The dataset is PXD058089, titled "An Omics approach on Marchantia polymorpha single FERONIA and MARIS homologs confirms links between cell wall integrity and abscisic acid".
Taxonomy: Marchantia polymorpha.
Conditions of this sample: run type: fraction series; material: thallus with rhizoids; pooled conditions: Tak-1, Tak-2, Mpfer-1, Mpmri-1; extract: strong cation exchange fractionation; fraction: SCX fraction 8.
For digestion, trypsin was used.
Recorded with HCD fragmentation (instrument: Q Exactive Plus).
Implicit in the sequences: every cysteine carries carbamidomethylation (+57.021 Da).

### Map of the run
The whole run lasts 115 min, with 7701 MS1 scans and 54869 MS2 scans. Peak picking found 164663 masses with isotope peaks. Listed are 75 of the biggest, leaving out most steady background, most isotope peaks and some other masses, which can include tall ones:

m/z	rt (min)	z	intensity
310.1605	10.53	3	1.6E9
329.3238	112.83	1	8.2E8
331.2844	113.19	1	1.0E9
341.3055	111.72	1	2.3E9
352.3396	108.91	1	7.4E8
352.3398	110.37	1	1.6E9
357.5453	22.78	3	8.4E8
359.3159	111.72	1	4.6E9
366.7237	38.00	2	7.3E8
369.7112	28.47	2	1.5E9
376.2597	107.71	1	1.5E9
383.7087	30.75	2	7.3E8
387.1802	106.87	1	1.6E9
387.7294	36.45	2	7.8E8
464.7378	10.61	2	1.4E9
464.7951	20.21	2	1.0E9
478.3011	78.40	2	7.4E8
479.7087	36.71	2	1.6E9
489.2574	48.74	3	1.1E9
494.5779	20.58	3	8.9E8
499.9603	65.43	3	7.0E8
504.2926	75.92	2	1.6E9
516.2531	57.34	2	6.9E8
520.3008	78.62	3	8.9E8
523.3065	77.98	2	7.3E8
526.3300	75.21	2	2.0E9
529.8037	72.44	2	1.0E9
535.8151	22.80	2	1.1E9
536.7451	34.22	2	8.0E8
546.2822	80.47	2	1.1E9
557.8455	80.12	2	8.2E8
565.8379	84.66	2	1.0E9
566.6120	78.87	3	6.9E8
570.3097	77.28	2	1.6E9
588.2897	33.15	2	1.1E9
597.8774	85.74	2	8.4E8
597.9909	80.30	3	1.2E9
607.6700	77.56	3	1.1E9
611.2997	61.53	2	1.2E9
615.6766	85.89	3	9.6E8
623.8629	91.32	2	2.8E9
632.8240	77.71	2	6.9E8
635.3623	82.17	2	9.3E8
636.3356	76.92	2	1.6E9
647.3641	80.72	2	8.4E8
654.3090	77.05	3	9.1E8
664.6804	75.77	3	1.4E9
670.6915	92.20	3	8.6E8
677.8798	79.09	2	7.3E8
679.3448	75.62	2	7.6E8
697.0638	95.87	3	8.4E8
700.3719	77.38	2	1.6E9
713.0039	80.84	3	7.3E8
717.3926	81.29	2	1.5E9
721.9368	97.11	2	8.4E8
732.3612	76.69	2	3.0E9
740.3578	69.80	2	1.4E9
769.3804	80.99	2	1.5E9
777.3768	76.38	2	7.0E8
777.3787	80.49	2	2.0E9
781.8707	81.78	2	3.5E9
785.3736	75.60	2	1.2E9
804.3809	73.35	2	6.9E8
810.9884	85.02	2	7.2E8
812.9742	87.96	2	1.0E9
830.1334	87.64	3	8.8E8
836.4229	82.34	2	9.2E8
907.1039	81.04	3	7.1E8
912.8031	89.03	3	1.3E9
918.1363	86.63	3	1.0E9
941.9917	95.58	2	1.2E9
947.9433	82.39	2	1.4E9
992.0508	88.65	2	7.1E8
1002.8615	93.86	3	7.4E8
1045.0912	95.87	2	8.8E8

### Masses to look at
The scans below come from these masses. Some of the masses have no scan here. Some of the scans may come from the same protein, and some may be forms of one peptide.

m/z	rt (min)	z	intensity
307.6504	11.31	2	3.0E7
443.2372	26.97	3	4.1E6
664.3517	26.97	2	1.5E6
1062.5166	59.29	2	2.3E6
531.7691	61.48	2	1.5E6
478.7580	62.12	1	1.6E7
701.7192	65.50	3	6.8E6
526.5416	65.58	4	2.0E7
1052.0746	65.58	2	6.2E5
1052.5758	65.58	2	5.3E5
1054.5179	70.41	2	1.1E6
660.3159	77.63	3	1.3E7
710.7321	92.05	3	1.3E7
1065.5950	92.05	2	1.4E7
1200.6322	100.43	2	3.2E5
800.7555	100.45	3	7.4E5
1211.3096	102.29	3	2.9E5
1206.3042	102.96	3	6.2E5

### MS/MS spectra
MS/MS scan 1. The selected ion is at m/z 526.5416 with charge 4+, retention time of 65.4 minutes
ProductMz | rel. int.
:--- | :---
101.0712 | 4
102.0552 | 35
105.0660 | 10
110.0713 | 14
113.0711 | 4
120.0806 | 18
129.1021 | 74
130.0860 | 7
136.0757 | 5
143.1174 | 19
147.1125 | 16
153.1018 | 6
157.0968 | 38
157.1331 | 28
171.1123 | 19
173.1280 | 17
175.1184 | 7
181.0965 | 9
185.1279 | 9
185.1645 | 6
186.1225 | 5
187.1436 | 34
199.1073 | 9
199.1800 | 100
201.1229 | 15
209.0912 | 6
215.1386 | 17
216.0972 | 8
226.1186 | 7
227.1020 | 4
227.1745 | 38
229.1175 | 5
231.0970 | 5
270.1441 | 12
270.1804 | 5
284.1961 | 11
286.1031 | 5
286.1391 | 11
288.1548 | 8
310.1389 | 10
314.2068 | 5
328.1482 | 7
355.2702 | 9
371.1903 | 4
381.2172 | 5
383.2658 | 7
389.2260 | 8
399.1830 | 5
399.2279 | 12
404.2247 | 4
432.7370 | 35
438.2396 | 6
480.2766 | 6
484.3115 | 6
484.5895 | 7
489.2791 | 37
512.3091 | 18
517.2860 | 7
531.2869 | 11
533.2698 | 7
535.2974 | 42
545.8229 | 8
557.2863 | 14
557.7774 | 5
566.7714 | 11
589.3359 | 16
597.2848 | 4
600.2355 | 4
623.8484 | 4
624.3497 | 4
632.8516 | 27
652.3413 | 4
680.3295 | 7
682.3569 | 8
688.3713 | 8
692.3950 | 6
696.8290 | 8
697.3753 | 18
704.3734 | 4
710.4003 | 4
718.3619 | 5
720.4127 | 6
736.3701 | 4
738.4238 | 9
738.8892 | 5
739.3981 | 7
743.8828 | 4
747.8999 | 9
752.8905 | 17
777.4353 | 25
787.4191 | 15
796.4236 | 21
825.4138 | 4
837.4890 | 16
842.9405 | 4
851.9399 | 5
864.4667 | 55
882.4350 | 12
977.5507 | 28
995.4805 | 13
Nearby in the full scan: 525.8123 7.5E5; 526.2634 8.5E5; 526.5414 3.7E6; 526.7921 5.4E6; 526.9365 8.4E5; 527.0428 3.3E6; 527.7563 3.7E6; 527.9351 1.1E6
Peak identities: a2 (199.18), y1-H2O (129.10), y9 (864.47), y5 (535.30), GV internal (157.10), b2 (227.17), y10++ (489.28), E immonium (102.06), y9++ (432.74), y10 (977.55), y13++ (632.85), y8 (777.44), y16++ (796.42), IG internal (171.11), IG-CO internal (143.12), y14++ (697.38), b5 (512.31), SI-CO internal (173.13), y1 (147.11), y12++ (589.34), SI internal (201.12), y16-H2O++ (787.42), H immonium (110.07), SSI-H2O internal (270.14), y16+++ (531.29), GVE internal (286.14), b3 (284.20), EPT-H2O internal (310.14), PT-H2O internal (181.10), a4 (355.27), PT internal (199.11), y15++ (747.90), y8++ (389.23), SSI internal (288.15), y11++ (545.82), y14-H2O++ (688.37), b4 (383.27), y1-NH3 (130.09), EPT internal (328.15), a5 (484.31), b7-H2O (692.40), y4 (438.24), y10-H2O++ (480.28), y7 (720.41), EP-H2O internal (209.09), y15-H2O++ (738.89), VE internal (229.12), GK internal (186.12), y17-H2O++ (851.94), SIL internal (314.21), TE internal (231.10), IGV internal (270.18), y13-H2O++ isotope (624.35), y13-H2O++ (623.85), b7 (710.40), EP internal (227.10)
Ranked matches:
#1 IIGVEPTESSILSGGKPGPHK [0.99]

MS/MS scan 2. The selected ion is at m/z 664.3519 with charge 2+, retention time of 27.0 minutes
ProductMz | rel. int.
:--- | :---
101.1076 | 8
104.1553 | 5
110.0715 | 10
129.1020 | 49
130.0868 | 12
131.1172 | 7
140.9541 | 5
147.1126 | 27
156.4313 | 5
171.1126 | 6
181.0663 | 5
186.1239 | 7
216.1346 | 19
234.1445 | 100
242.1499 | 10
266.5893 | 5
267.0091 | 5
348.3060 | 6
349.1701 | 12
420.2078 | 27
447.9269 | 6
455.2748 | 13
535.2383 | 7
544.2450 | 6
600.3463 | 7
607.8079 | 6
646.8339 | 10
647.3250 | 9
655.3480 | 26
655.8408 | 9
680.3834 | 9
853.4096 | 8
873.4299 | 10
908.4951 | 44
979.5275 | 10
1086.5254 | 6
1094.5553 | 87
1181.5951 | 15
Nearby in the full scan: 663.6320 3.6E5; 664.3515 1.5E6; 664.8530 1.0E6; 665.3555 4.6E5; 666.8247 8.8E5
Peak identities: y2 (234.14), b10 (1094.56), y1-H2O (129.10), b8 (908.50), y4 (420.21), y1 (147.11), parent-H2O++ (655.35), y2-H2O (216.13), b11 (1181.60), b4 (455.27), y3 (349.17), y1-NH3 (130.09), b9 (979.53), y8 (873.43), b2 (242.15), parent-NH3++ (655.84), b6 (680.38), K immonium (101.11), y5 (535.24), y11++ (607.81)
Ranked matches:
#1 LQGRPQLDADSK [0.99]

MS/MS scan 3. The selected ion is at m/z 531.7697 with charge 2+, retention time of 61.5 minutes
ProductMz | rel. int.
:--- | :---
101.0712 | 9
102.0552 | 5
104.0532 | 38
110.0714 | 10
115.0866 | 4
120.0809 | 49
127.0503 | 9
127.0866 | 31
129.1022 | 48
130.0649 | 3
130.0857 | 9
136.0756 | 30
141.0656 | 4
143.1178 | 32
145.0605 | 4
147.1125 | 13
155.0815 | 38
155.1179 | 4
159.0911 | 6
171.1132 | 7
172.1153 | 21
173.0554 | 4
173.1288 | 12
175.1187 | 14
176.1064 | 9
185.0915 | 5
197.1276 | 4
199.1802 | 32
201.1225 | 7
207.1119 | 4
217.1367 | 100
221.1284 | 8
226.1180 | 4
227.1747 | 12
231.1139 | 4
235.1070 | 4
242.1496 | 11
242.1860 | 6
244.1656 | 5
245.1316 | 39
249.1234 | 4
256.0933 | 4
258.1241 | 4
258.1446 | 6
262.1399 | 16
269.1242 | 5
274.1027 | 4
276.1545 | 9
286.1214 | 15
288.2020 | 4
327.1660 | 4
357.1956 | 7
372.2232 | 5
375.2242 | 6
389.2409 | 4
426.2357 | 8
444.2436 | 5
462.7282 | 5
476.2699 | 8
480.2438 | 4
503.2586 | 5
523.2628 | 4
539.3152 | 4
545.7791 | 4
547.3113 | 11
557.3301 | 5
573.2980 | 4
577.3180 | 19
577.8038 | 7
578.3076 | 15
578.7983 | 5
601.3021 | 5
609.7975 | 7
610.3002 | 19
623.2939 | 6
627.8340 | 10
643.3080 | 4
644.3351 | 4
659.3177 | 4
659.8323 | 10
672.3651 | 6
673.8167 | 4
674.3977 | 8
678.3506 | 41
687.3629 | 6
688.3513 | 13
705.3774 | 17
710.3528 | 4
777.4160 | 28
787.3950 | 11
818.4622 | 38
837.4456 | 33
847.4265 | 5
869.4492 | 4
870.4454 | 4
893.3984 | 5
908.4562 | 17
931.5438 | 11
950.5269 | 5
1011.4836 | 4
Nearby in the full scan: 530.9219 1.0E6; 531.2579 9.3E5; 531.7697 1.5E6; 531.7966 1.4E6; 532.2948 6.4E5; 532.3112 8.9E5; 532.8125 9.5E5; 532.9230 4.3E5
Peak identities: y1-H2O (129.10), y6 (678.35), M immonium (104.05), b2 (155.08), a2 (127.09), y7 (777.42), y8 (908.46), b3 (286.12), y1 (147.11), y5 (547.31), y1-NH3 (130.09), y2 (276.15), y2-H2O (258.14), y9++ (503.26), E immonium (102.06), y3 (389.24), a3 (258.12)
Ranked matches:
#1 GPMVMSALEK [0.99]
Likely also present: MLIQTTLKD (2+, m/z 531.80): b2 (245.13), y2 (262.14), y3 (375.22), y4 (476.27), y5 (577.32), y6 (705.38), y7 (818.46), y8 (931.54)

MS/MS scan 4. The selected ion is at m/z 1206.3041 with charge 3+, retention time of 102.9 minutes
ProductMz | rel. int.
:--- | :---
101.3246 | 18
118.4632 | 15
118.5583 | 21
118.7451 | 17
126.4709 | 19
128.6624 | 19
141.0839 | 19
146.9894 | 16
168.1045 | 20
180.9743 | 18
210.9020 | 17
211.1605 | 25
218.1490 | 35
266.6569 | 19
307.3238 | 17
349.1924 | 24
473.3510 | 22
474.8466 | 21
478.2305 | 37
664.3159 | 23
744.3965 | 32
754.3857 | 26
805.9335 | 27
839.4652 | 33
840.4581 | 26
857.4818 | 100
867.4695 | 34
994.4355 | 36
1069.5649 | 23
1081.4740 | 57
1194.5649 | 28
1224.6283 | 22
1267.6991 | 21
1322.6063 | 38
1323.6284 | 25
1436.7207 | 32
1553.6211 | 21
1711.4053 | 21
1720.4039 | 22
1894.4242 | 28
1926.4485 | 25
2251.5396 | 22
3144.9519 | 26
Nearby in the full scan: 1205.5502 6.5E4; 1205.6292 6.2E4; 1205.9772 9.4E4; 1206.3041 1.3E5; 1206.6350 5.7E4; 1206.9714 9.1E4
Peak identities: b9 (857.48), y10 (1081.47), y12 (1322.61), y4 (478.23), y9 (994.44), y2 (218.15), b9-H2O (839.47), b8 (744.40), y11 (1194.56), b9-NH3 (840.46), y3 (349.19), y6 (664.32)
Ranked matches:
#1 IQGIGAGFIPSILDVEILDEVIQISSNESVEMAK with an M+2 precursor [0.90]

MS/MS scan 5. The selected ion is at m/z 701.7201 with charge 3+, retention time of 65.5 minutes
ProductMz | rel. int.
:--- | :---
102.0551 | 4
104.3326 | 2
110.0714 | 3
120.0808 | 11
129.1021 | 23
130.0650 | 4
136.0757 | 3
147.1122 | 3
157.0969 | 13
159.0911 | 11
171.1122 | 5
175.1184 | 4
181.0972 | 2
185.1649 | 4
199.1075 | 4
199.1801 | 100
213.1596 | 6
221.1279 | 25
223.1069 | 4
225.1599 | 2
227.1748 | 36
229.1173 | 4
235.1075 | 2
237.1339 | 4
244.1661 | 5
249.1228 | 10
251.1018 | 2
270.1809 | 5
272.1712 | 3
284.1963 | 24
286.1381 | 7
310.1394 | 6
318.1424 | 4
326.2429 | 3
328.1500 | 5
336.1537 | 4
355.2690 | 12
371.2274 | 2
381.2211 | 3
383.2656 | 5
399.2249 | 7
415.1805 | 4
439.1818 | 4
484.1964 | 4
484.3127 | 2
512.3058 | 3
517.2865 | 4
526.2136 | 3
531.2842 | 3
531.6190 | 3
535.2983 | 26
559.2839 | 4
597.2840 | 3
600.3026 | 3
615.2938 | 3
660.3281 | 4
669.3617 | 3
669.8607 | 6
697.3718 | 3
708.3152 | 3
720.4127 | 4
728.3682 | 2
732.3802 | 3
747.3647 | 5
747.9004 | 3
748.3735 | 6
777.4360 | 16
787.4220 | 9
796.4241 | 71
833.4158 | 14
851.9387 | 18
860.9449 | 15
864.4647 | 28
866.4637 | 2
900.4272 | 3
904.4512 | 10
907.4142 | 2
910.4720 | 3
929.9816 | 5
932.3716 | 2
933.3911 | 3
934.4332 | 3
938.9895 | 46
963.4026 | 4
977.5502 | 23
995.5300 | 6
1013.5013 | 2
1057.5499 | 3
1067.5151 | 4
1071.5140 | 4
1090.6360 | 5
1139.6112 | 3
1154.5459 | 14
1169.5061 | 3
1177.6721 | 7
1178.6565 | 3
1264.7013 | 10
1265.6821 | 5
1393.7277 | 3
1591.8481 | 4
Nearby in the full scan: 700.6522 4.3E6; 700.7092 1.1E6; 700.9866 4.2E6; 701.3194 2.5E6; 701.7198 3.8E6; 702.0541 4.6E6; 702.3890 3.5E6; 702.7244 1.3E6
The same neutral mass as scan 1, at another charge and at about the same time. The peaks in common include scan 1's y5, y7, y8, y9, y10, y14++, y15++ and y16++.
Peak identities: a2 (199.18), y16++ (796.42), y19++ (938.99), b2 (227.17), y9 (864.46), y5 (535.30), b3 (284.20), y10 (977.55), y1-H2O (129.10), y17-H2O++ (851.94), y8 (777.44), y17++ (860.94), GV internal (157.10), a4 (355.27), y13 (1264.70), y16-H2O++ (787.42), IGVE internal (399.22), GVE internal (286.14), y12 (1177.67), EPT-H2O internal (310.14), y20++ (995.53), EPT internal (328.15), y11 (1090.64), y19-H2O++ (929.98), IGV internal (270.18), b4 (383.27), IG internal (171.11), PT internal (199.11), y16 (1591.85), PTES internal (415.18), y7 (720.41), E immonium (102.06), VE internal (229.12), b5 (512.31), y14++ (697.37), y1 (147.11), y18++ (910.47), H immonium (110.07), y14 (1393.73), PTESSI internal (615.29), y15++ (747.90), y3 (381.22), b10 (1013.50), ILSG internal (371.23), PT-H2O internal (181.10), a5 (484.31)
Ranked matches:
#1 IIGVEPTESSILSGGKPGPHK [0.99]

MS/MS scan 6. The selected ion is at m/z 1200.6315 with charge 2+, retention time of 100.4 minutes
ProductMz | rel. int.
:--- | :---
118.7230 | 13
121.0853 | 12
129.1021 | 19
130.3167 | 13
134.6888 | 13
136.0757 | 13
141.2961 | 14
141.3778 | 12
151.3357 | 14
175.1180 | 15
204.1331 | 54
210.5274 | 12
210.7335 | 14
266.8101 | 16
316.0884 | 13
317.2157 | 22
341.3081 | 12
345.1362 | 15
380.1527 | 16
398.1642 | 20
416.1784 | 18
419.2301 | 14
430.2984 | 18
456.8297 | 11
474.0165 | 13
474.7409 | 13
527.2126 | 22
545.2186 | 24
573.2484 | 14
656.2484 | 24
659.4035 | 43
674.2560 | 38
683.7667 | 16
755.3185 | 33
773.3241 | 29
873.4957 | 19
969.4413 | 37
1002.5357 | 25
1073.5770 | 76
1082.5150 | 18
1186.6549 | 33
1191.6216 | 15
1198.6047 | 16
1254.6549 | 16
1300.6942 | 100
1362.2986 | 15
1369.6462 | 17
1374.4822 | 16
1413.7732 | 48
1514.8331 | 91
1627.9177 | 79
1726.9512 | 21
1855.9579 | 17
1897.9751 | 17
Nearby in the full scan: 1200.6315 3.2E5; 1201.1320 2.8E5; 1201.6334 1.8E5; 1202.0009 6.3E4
Peak identities: y12 (1300.69), y14 (1514.83), y15 (1627.92), y10 (1073.58), y2 (204.13), y13 (1413.77), y6 (659.40), b7 (674.26), b10-H2O (969.44), b8-H2O (755.32), y11 (1186.65), b8 (773.32), y9 (1002.54), b7-H2O (656.25), b6 (545.22), y3 (317.22), b6-H2O (527.21), y16 (1726.95), b5-H2O (398.16), y8 (873.50), y1-H2O (129.10), y4 (430.30), b5 (416.18), b11-H2O (1082.52), b4 (345.14), parent-H2O++ (1191.62)
Ranked matches:
#1 EAGSAEEVLTLNIAEDVTQLIGK [0.99]

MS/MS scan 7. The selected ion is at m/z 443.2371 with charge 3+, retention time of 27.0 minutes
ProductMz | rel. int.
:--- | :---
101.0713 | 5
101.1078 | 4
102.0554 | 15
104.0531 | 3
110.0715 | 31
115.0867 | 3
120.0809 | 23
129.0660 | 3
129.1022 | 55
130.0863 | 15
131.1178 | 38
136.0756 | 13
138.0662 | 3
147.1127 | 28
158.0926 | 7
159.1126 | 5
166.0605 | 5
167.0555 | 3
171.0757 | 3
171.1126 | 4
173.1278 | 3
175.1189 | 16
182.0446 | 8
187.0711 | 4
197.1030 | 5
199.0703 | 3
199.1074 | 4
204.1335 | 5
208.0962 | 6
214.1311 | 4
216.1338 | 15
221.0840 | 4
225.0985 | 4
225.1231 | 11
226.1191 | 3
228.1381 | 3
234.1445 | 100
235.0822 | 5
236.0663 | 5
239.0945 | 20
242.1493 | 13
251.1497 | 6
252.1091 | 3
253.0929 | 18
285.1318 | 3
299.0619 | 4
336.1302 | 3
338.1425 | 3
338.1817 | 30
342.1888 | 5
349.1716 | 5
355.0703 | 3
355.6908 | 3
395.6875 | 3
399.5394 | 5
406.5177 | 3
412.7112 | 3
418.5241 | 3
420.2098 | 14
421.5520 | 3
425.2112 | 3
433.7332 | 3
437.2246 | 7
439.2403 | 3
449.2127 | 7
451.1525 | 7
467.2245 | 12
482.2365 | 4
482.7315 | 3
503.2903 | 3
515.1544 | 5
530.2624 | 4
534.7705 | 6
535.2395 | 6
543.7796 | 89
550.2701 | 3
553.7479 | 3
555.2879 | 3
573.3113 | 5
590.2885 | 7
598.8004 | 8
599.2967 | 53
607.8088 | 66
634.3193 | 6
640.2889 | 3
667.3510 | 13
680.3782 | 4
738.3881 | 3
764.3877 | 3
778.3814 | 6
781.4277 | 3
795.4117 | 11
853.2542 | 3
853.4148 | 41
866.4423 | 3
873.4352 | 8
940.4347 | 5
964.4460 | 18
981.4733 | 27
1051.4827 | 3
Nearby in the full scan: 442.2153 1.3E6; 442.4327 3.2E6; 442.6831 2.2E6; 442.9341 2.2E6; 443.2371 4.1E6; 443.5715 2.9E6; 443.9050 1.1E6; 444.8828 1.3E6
The same neutral mass as scan 2, in a different charge state and at about the same time. Shared peaks include that scan's b6, y1, y2, y3, y4, y5, y8 and y11++.
Peak identities: y2 (234.14), y10++ (543.78), y11++ (607.81), y1-H2O (129.10), y11-NH3++ (599.30), y1 (147.11), y1-NH3 (130.09), y2-H2O (216.13), y4 (420.21), b2 (242.15), b2-NH3 (225.12), y8 (873.44), y11-H2O++ (598.80), y8++ (437.22), y5 (535.24), y10-H2O++ (534.77), y3 (349.17), QGR internal (342.19), Q immonium (101.07), K immonium (101.11), DA internal (187.07), GR internal (214.13), b6 (680.38), QGRP internal (439.24), PQ internal (226.12), b4++ (228.14), PQLDAD internal (640.29)
Ranked matches:
#1 LQGRPQLDADSK [0.99]

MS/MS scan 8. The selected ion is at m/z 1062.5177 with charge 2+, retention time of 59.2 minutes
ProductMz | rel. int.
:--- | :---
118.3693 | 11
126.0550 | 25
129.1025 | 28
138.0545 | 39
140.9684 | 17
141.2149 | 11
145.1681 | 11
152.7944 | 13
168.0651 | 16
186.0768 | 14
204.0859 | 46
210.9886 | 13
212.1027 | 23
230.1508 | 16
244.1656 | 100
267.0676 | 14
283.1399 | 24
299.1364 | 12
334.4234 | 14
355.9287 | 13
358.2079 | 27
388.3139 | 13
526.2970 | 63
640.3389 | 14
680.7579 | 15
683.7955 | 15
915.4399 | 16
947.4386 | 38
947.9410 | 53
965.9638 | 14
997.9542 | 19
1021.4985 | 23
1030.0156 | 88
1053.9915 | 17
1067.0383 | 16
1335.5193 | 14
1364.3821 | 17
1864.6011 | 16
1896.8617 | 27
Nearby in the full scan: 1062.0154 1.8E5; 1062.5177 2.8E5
Peak identities: y2 (244.17), parent-CH4SO++ (1030.02), y5 (526.30), y16++ isotope (947.94), y16++ (947.44), y1-H2O (129.10), y3 (358.21), NPA internal (283.14), y17++ (997.95), y16-CH4SO++ (915.44), b2 (230.15), y6 (640.34), y17-CH4SO++ (965.96), PNS internal (299.14)
Ranked matches:
#1 KTPNSYM[+15.9949]LQQFENPANPK with an M+1 precursor [0.90]

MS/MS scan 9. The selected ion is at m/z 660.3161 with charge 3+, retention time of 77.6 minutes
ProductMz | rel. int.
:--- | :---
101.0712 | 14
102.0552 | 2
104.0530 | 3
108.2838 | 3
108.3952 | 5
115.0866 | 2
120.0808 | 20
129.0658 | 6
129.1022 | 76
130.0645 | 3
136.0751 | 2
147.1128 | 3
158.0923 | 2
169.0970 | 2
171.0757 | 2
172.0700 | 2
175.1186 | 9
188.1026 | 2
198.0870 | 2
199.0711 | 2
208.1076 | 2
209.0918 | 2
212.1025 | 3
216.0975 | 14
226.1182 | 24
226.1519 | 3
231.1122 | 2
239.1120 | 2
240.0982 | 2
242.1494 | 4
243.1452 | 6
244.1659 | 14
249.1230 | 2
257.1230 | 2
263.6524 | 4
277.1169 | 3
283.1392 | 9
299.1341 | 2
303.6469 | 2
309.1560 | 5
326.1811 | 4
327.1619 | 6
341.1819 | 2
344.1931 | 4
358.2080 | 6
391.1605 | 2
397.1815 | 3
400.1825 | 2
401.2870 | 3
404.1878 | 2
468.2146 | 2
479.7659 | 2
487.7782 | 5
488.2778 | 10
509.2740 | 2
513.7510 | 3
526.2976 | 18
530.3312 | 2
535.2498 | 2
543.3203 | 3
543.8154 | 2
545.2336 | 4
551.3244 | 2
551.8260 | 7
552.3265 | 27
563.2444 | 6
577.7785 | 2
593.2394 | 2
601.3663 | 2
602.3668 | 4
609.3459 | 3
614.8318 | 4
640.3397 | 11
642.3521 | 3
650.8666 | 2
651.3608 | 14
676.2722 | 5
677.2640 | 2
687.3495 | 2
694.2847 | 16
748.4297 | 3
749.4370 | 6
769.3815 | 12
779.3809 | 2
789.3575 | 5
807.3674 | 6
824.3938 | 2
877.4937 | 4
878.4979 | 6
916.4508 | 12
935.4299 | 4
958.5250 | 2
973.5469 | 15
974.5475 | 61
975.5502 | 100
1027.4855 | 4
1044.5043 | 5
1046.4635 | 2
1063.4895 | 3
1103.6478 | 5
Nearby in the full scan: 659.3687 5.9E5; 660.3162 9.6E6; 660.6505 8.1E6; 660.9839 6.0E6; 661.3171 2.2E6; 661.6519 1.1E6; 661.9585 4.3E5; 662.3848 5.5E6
Peak identities: y1-H2O (129.10), F immonium (120.08), y5 (526.30), b6 (694.28), Q immonium (101.07), y2 (244.17), y7 (769.38), y8 (916.45), y6 (640.34), NPA internal (283.14), b7 (807.37), b5 (563.24), y3 (358.21), b6-H2O (676.27), b7-H2O (789.36), y9 (1044.50), b5-H2O (545.23), b8 (935.43), y9-NH3 (1027.49), y5++ (263.65), b9 (1063.49), y1 (147.11), NPAN internal (397.18), M immonium (104.05), y9-H2O++ (513.75), b6-NH3 (677.26), Y immonium (136.08), y3-NH3 (341.18), PNS internal (299.13), b4 (400.18), b9-NH3 (1046.46), a5 (535.25), FEN internal (391.16), y5-NH3 (509.27), y10-H2O++ (577.78), PNSYM internal (593.24), E immonium (102.06)
Ranked matches:
#1 TPNSYMLQQFENPANPK [0.80]
#2 TNPSYMLQQFENPANPK [0.15]
The order of two neighbouring residues is in doubt.

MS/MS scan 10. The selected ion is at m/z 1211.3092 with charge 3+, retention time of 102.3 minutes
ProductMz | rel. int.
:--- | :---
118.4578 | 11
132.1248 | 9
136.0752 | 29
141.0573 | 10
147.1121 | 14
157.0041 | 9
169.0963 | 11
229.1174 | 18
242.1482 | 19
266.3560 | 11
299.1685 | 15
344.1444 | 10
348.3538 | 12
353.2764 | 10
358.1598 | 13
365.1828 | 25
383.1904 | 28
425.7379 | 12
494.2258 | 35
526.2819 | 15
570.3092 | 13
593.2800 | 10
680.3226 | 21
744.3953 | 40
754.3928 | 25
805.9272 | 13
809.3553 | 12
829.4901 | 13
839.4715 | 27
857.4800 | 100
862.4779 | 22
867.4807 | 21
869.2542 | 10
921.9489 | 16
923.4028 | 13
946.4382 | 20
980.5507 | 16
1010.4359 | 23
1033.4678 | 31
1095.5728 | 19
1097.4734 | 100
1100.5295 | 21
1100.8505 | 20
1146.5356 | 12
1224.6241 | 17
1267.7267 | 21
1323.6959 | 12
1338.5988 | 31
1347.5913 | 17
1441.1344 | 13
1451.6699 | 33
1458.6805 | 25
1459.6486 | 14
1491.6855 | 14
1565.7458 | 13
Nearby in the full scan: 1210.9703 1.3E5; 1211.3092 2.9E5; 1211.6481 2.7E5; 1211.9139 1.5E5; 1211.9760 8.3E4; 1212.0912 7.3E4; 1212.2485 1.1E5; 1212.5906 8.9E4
Peak identities: y10 (1097.47), b9 (857.48), b8 (744.40), y4 (494.23), y13 (1451.67), y12 (1338.60), y10-CH4SO (1033.47), b9-H2O (839.47), y3 (365.18), y9 (1010.44), b13 (1267.73), y6 (680.32), y9-CH4SO (946.44), b2 (242.15), LD internal (229.12), b3 (299.17), PSILD internal (526.28), y1 (147.11), a9 (829.49), LDE internal (358.16), y8 (923.40), y7 (809.36), DVE internal (344.14)
Ranked matches:
#1 IQGIGAGFIPSILDVEILDEVIQISSNESVEM[+15.9949]AK with an M+1 precursor [0.90]

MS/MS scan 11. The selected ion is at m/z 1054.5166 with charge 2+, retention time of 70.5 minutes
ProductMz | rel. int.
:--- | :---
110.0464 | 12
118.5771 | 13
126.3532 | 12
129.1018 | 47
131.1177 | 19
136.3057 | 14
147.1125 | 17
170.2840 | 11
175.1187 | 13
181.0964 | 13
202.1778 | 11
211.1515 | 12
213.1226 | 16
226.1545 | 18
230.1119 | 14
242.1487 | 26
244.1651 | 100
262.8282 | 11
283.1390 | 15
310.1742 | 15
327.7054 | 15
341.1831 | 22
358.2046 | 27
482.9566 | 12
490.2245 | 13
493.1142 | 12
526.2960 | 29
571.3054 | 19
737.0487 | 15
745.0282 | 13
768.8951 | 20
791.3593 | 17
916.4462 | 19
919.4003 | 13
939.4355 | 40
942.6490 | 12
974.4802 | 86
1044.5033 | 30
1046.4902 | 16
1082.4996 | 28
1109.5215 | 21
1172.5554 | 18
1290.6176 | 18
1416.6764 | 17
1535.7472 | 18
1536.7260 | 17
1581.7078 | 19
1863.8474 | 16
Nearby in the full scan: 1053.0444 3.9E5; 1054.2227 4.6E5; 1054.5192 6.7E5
Peak identities: y2 (244.17), y1-H2O (129.10), y16++ (939.44), y9 (1044.50), y5 (526.30), y3 (358.20), LQ internal (242.15), y3-NH3 (341.18), b13 (1581.71), y8 (916.45), y10 (1172.56), y2-H2O (226.15), b13++ (791.36), y1 (147.11), y12 (1416.68), b16 (1863.85), b9-NH3 (1046.49), b2-NH3 (213.12), b3-NH3 (310.17), NPA internal (283.14)
Ranked matches:
#1 KTPNSYMLQQFENPANPK with an M+1 precursor [0.99]

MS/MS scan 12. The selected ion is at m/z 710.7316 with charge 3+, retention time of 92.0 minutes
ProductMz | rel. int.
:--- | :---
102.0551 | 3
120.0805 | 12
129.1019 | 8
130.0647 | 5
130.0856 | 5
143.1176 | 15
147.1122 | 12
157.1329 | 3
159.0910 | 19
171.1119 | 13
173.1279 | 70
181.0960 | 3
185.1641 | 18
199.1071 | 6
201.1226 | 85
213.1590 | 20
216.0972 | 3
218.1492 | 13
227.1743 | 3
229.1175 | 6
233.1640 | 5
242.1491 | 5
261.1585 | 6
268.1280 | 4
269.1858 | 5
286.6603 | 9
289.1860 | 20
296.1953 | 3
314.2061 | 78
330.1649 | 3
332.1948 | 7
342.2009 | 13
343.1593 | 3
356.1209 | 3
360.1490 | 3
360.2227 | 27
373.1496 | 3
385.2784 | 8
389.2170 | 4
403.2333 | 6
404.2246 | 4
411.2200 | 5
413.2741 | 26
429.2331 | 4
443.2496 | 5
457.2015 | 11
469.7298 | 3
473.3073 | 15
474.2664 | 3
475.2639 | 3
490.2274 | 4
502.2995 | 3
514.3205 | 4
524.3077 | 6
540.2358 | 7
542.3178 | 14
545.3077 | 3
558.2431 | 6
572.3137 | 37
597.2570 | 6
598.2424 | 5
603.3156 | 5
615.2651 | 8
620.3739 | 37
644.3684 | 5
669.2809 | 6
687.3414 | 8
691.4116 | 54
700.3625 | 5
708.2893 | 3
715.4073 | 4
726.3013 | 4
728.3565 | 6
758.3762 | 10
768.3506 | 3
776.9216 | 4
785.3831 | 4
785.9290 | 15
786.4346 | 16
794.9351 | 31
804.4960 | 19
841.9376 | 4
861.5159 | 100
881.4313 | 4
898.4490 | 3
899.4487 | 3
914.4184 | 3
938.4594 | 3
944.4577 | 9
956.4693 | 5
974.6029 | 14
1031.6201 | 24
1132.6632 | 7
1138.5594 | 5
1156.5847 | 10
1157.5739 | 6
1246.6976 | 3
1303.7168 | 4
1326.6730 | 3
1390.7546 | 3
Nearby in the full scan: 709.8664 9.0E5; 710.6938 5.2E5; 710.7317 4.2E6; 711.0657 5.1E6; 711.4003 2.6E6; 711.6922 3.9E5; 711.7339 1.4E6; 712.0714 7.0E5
Peak identities: y9 (861.52), b2 (201.12), b3 (314.21), a2 (173.13), y7 (691.41), y6 (620.37), y17++ (794.94), y4 (360.22), b4 (413.27), y11 (1031.62), LV internal (213.16), y3 (289.19), y8 (804.50), LV-CO internal (185.16), y17-H2O++ isotope (786.43), y5 (473.31), y17-H2O++ (785.93), GI-CO internal (143.12), y10 (974.60), b5 (542.32), y2 (218.15), LVE internal (342.20), GI internal (171.11), F immonium (120.08), y1 (147.11), PTSGN internal (457.20), b12 (1156.58), a4 (385.28), y1-H2O (129.10), LAF internal (332.19), y12 (1132.66), PT internal (199.11), b5-H2O (524.31), VE internal (229.12), FI internal (261.16), AFIA internal (403.23), GLA internal (242.15), y1-NH3 (130.09), b12-H2O (1138.56), FI-CO internal (233.16), a5 (514.32), GLAF internal (389.22), b3-H2O (296.20), NT internal (216.10), IL internal (227.17), PTSG internal (343.16), y15 (1390.75), PT-H2O internal (181.10), E immonium (102.06), b14 (1326.67), TSGN internal (360.15)
Ranked matches:
#1 SILVEPTSGNTGIGLAFIAAAK [0.99]

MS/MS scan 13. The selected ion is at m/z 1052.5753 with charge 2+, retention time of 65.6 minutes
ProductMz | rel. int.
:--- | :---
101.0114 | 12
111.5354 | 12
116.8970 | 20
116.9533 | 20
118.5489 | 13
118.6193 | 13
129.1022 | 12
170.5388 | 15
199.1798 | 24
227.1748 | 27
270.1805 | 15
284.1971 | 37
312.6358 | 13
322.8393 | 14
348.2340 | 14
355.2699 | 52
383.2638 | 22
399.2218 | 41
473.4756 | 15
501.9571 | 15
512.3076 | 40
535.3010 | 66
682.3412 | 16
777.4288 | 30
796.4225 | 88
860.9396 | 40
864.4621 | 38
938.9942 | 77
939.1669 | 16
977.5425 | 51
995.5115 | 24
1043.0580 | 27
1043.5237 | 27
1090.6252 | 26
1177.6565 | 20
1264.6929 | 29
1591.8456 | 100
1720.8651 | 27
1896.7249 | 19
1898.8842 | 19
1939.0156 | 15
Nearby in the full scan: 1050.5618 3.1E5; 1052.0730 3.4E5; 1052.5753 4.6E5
Peak identities: y16 (1591.85), y16++ (796.42), y19++ (938.99), y5 (535.30), a4 (355.27), y10 (977.54), IGVE internal (399.22), y17++ (860.94), b5 (512.31), y9 (864.46), b3 (284.20), y8 (777.43), y13 (1264.69), y17 (1720.87), parent-H2O++ (1043.06), b2 (227.17), y11 (1090.63), a2 (199.18), b10-H2O (995.51), b4 (383.26), y12 (1177.66), b20-H2O (1939.02), IGV internal (270.18), y1-H2O (129.10)
Ranked matches:
#1 IIGVEPTESSILSGGKPGPHK with an M+1 precursor [0.99]

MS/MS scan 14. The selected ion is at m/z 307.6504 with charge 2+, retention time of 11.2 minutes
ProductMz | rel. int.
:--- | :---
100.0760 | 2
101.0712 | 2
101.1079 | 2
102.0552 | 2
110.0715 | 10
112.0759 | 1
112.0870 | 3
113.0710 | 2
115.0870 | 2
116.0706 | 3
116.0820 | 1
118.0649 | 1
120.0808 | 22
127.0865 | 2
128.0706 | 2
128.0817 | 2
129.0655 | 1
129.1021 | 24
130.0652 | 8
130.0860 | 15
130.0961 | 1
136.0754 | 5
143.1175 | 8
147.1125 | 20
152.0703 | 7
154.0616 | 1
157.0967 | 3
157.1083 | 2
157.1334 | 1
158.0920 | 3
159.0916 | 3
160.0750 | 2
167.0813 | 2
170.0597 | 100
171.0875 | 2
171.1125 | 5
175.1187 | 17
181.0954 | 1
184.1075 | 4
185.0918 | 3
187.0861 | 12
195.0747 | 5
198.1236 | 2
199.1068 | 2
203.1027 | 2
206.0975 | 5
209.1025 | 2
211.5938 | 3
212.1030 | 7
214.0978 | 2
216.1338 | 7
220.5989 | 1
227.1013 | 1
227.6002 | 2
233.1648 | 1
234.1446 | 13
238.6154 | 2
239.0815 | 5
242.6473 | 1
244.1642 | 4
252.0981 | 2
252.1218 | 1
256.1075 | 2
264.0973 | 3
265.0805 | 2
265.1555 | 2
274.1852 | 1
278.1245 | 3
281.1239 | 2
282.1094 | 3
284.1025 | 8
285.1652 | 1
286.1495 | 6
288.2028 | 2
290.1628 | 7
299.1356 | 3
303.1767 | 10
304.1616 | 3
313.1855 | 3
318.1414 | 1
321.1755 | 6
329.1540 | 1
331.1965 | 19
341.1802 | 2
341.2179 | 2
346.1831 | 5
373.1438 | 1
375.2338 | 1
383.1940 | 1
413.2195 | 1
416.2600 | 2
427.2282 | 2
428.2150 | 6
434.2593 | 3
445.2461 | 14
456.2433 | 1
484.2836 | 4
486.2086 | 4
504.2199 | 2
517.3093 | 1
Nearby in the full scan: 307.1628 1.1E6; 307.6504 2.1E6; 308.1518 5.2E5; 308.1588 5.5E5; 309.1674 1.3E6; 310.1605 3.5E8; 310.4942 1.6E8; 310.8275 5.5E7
Peak identities: none made
Ranked matches: no peptide assigned

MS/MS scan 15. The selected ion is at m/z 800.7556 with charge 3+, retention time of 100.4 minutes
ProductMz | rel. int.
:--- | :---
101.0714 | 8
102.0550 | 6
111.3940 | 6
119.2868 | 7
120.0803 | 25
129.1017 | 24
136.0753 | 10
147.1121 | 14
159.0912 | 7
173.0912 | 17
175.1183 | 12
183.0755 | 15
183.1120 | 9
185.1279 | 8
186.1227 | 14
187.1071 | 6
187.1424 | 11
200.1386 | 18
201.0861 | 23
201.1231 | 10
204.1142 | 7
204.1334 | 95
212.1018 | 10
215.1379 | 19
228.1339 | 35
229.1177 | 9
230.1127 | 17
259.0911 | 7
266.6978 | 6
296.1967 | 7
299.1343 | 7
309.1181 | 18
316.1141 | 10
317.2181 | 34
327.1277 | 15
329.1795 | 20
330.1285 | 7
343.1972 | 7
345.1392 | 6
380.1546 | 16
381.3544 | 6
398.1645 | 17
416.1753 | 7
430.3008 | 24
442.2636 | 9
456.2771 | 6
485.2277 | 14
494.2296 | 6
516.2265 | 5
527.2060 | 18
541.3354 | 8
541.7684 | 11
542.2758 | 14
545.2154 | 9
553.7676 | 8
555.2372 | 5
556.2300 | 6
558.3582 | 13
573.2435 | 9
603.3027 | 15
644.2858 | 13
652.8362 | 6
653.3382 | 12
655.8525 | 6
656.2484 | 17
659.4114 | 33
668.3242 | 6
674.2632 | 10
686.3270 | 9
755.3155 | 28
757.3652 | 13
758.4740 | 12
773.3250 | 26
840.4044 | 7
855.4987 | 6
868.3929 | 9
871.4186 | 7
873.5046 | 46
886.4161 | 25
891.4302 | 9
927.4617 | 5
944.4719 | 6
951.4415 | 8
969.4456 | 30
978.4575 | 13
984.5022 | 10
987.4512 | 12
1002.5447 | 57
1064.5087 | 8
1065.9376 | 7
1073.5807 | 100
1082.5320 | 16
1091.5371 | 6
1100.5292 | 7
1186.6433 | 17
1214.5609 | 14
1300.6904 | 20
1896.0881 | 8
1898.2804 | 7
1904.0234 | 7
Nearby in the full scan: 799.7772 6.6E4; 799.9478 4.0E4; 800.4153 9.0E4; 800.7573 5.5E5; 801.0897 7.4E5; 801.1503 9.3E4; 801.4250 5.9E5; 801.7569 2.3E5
Same neutral mass as scan 6, at another charge and at about the same time. The peaks in common include that scan's y2, y3, y4, y6, y8, y9, y10 and y12.
Peak identities: y10 (1073.58), y2 (204.13), y9 (1002.54), y8 (873.50), LN internal (228.13), y3 (317.22), y6 (659.41), b10-H2O (969.45), b8-H2O (755.32), b8 (773.33), b9 (886.42), y4 (430.30), y1-H2O (129.10), b2 (201.09), y12 (1300.69), TLN internal (329.18), LT internal (215.14), LN-CO internal (200.14), b6-H2O (527.21), a2 (173.09), b5-H2O (398.16), a3 (230.11), b7-H2O (656.25), b11-H2O (1082.53), b2-H2O (183.08), b4-H2O (327.13), y1 (147.11), y2-H2O (186.12), y5 (558.36), y7 (758.47), b10 (987.45), LT-CO internal (187.14), b7 (674.26), AED internal (316.11), VT internal (201.12), b9-H2O (868.39), b6 (545.22), EV internal (229.12), LTLN internal (442.26), VT-H2O internal (183.11), y5-NH3 (541.34), IA internal (185.13), Q immonium (101.07), TQL internal (343.20), b11 (1100.53), AEE internal (330.13), b5 (416.18), EE internal (259.09), TQLI internal (456.28), b4 (345.14), y8-H2O (855.50), y2-NH3 (187.11), a1 (102.06)
Ranked matches:
#1 EAGSAEEVLTLNIAEDVTQLIGK [0.99]

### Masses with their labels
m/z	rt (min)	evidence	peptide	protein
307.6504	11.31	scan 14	not assigned	-
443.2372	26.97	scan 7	LQGRPQLDADSK	Nucleotide-binding protein-like (A0A176VGN4)
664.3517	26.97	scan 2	LQGRPQLDADSK	Nucleotide-binding protein-like (A0A176VGN4)
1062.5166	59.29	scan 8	KTPNSYM[+15.9949]LQQFENPANPK with an M+1 precursor	Cysteine synthase (A0A176WGR1)
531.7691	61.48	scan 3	GPMVMSALEK	Nucleotide-binding protein-like (A0A176VGN4)
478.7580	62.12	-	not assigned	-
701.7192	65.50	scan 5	IIGVEPTESSILSGGKPGPHK	Cysteine synthase (A0A176WGR1)
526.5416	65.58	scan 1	IIGVEPTESSILSGGKPGPHK	Cysteine synthase (A0A176WGR1)
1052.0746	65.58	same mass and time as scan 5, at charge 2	IIGVEPTESSILSGGKPGPHK	Cysteine synthase (A0A176WGR1)
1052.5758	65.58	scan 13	IIGVEPTESSILSGGKPGPHK with an M+1 precursor	Cysteine synthase (A0A176WGR1)
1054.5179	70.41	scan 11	KTPNSYMLQQFENPANPK with an M+1 precursor	Cysteine synthase (A0A176WGR1)
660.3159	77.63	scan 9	TPNSYMLQQFENPANPK (uncertain)	Cysteine synthase (A0A176WGR1), if the peptide is right
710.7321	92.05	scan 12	SILVEPTSGNTGIGLAFIAAAK	Cysteine synthase (A0A176WGR1)
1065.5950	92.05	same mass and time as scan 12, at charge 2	SILVEPTSGNTGIGLAFIAAAK	Cysteine synthase (A0A176WGR1)
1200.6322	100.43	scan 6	EAGSAEEVLTLNIAEDVTQLIGK	Cysteine synthase (A0A176WGR1)
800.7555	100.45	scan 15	EAGSAEEVLTLNIAEDVTQLIGK	Cysteine synthase (A0A176WGR1)
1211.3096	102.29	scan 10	IQGIGAGFIPSILDVEILDEVIQISSNESVEM[+15.9949]AK with an M+1 precursor	Cysteine synthase (A0A176WGR1)
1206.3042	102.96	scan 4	IQGIGAGFIPSILDVEILDEVIQISSNESVEMAK with an M+2 precursor	Cysteine synthase (A0A176WGR1)

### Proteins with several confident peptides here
- Scans 1, 4, 5, 6, 8, 10, 11, 12, 13 and 15: 5 peptides of Cysteine synthase (AXG93_4510s1100, A0A176WGR1). These scans cover residues 175-197, 250-271, 320-337 and 384-438 of its 504 residues. Scan 9 may belong here too.
- Scans 2, 3 and 7: 2 peptides of Nucleotide-binding protein-like (AXG93_789s1020, A0A176VGN4). These scans cover residues 61-72 and 100-109 of its 273 residues.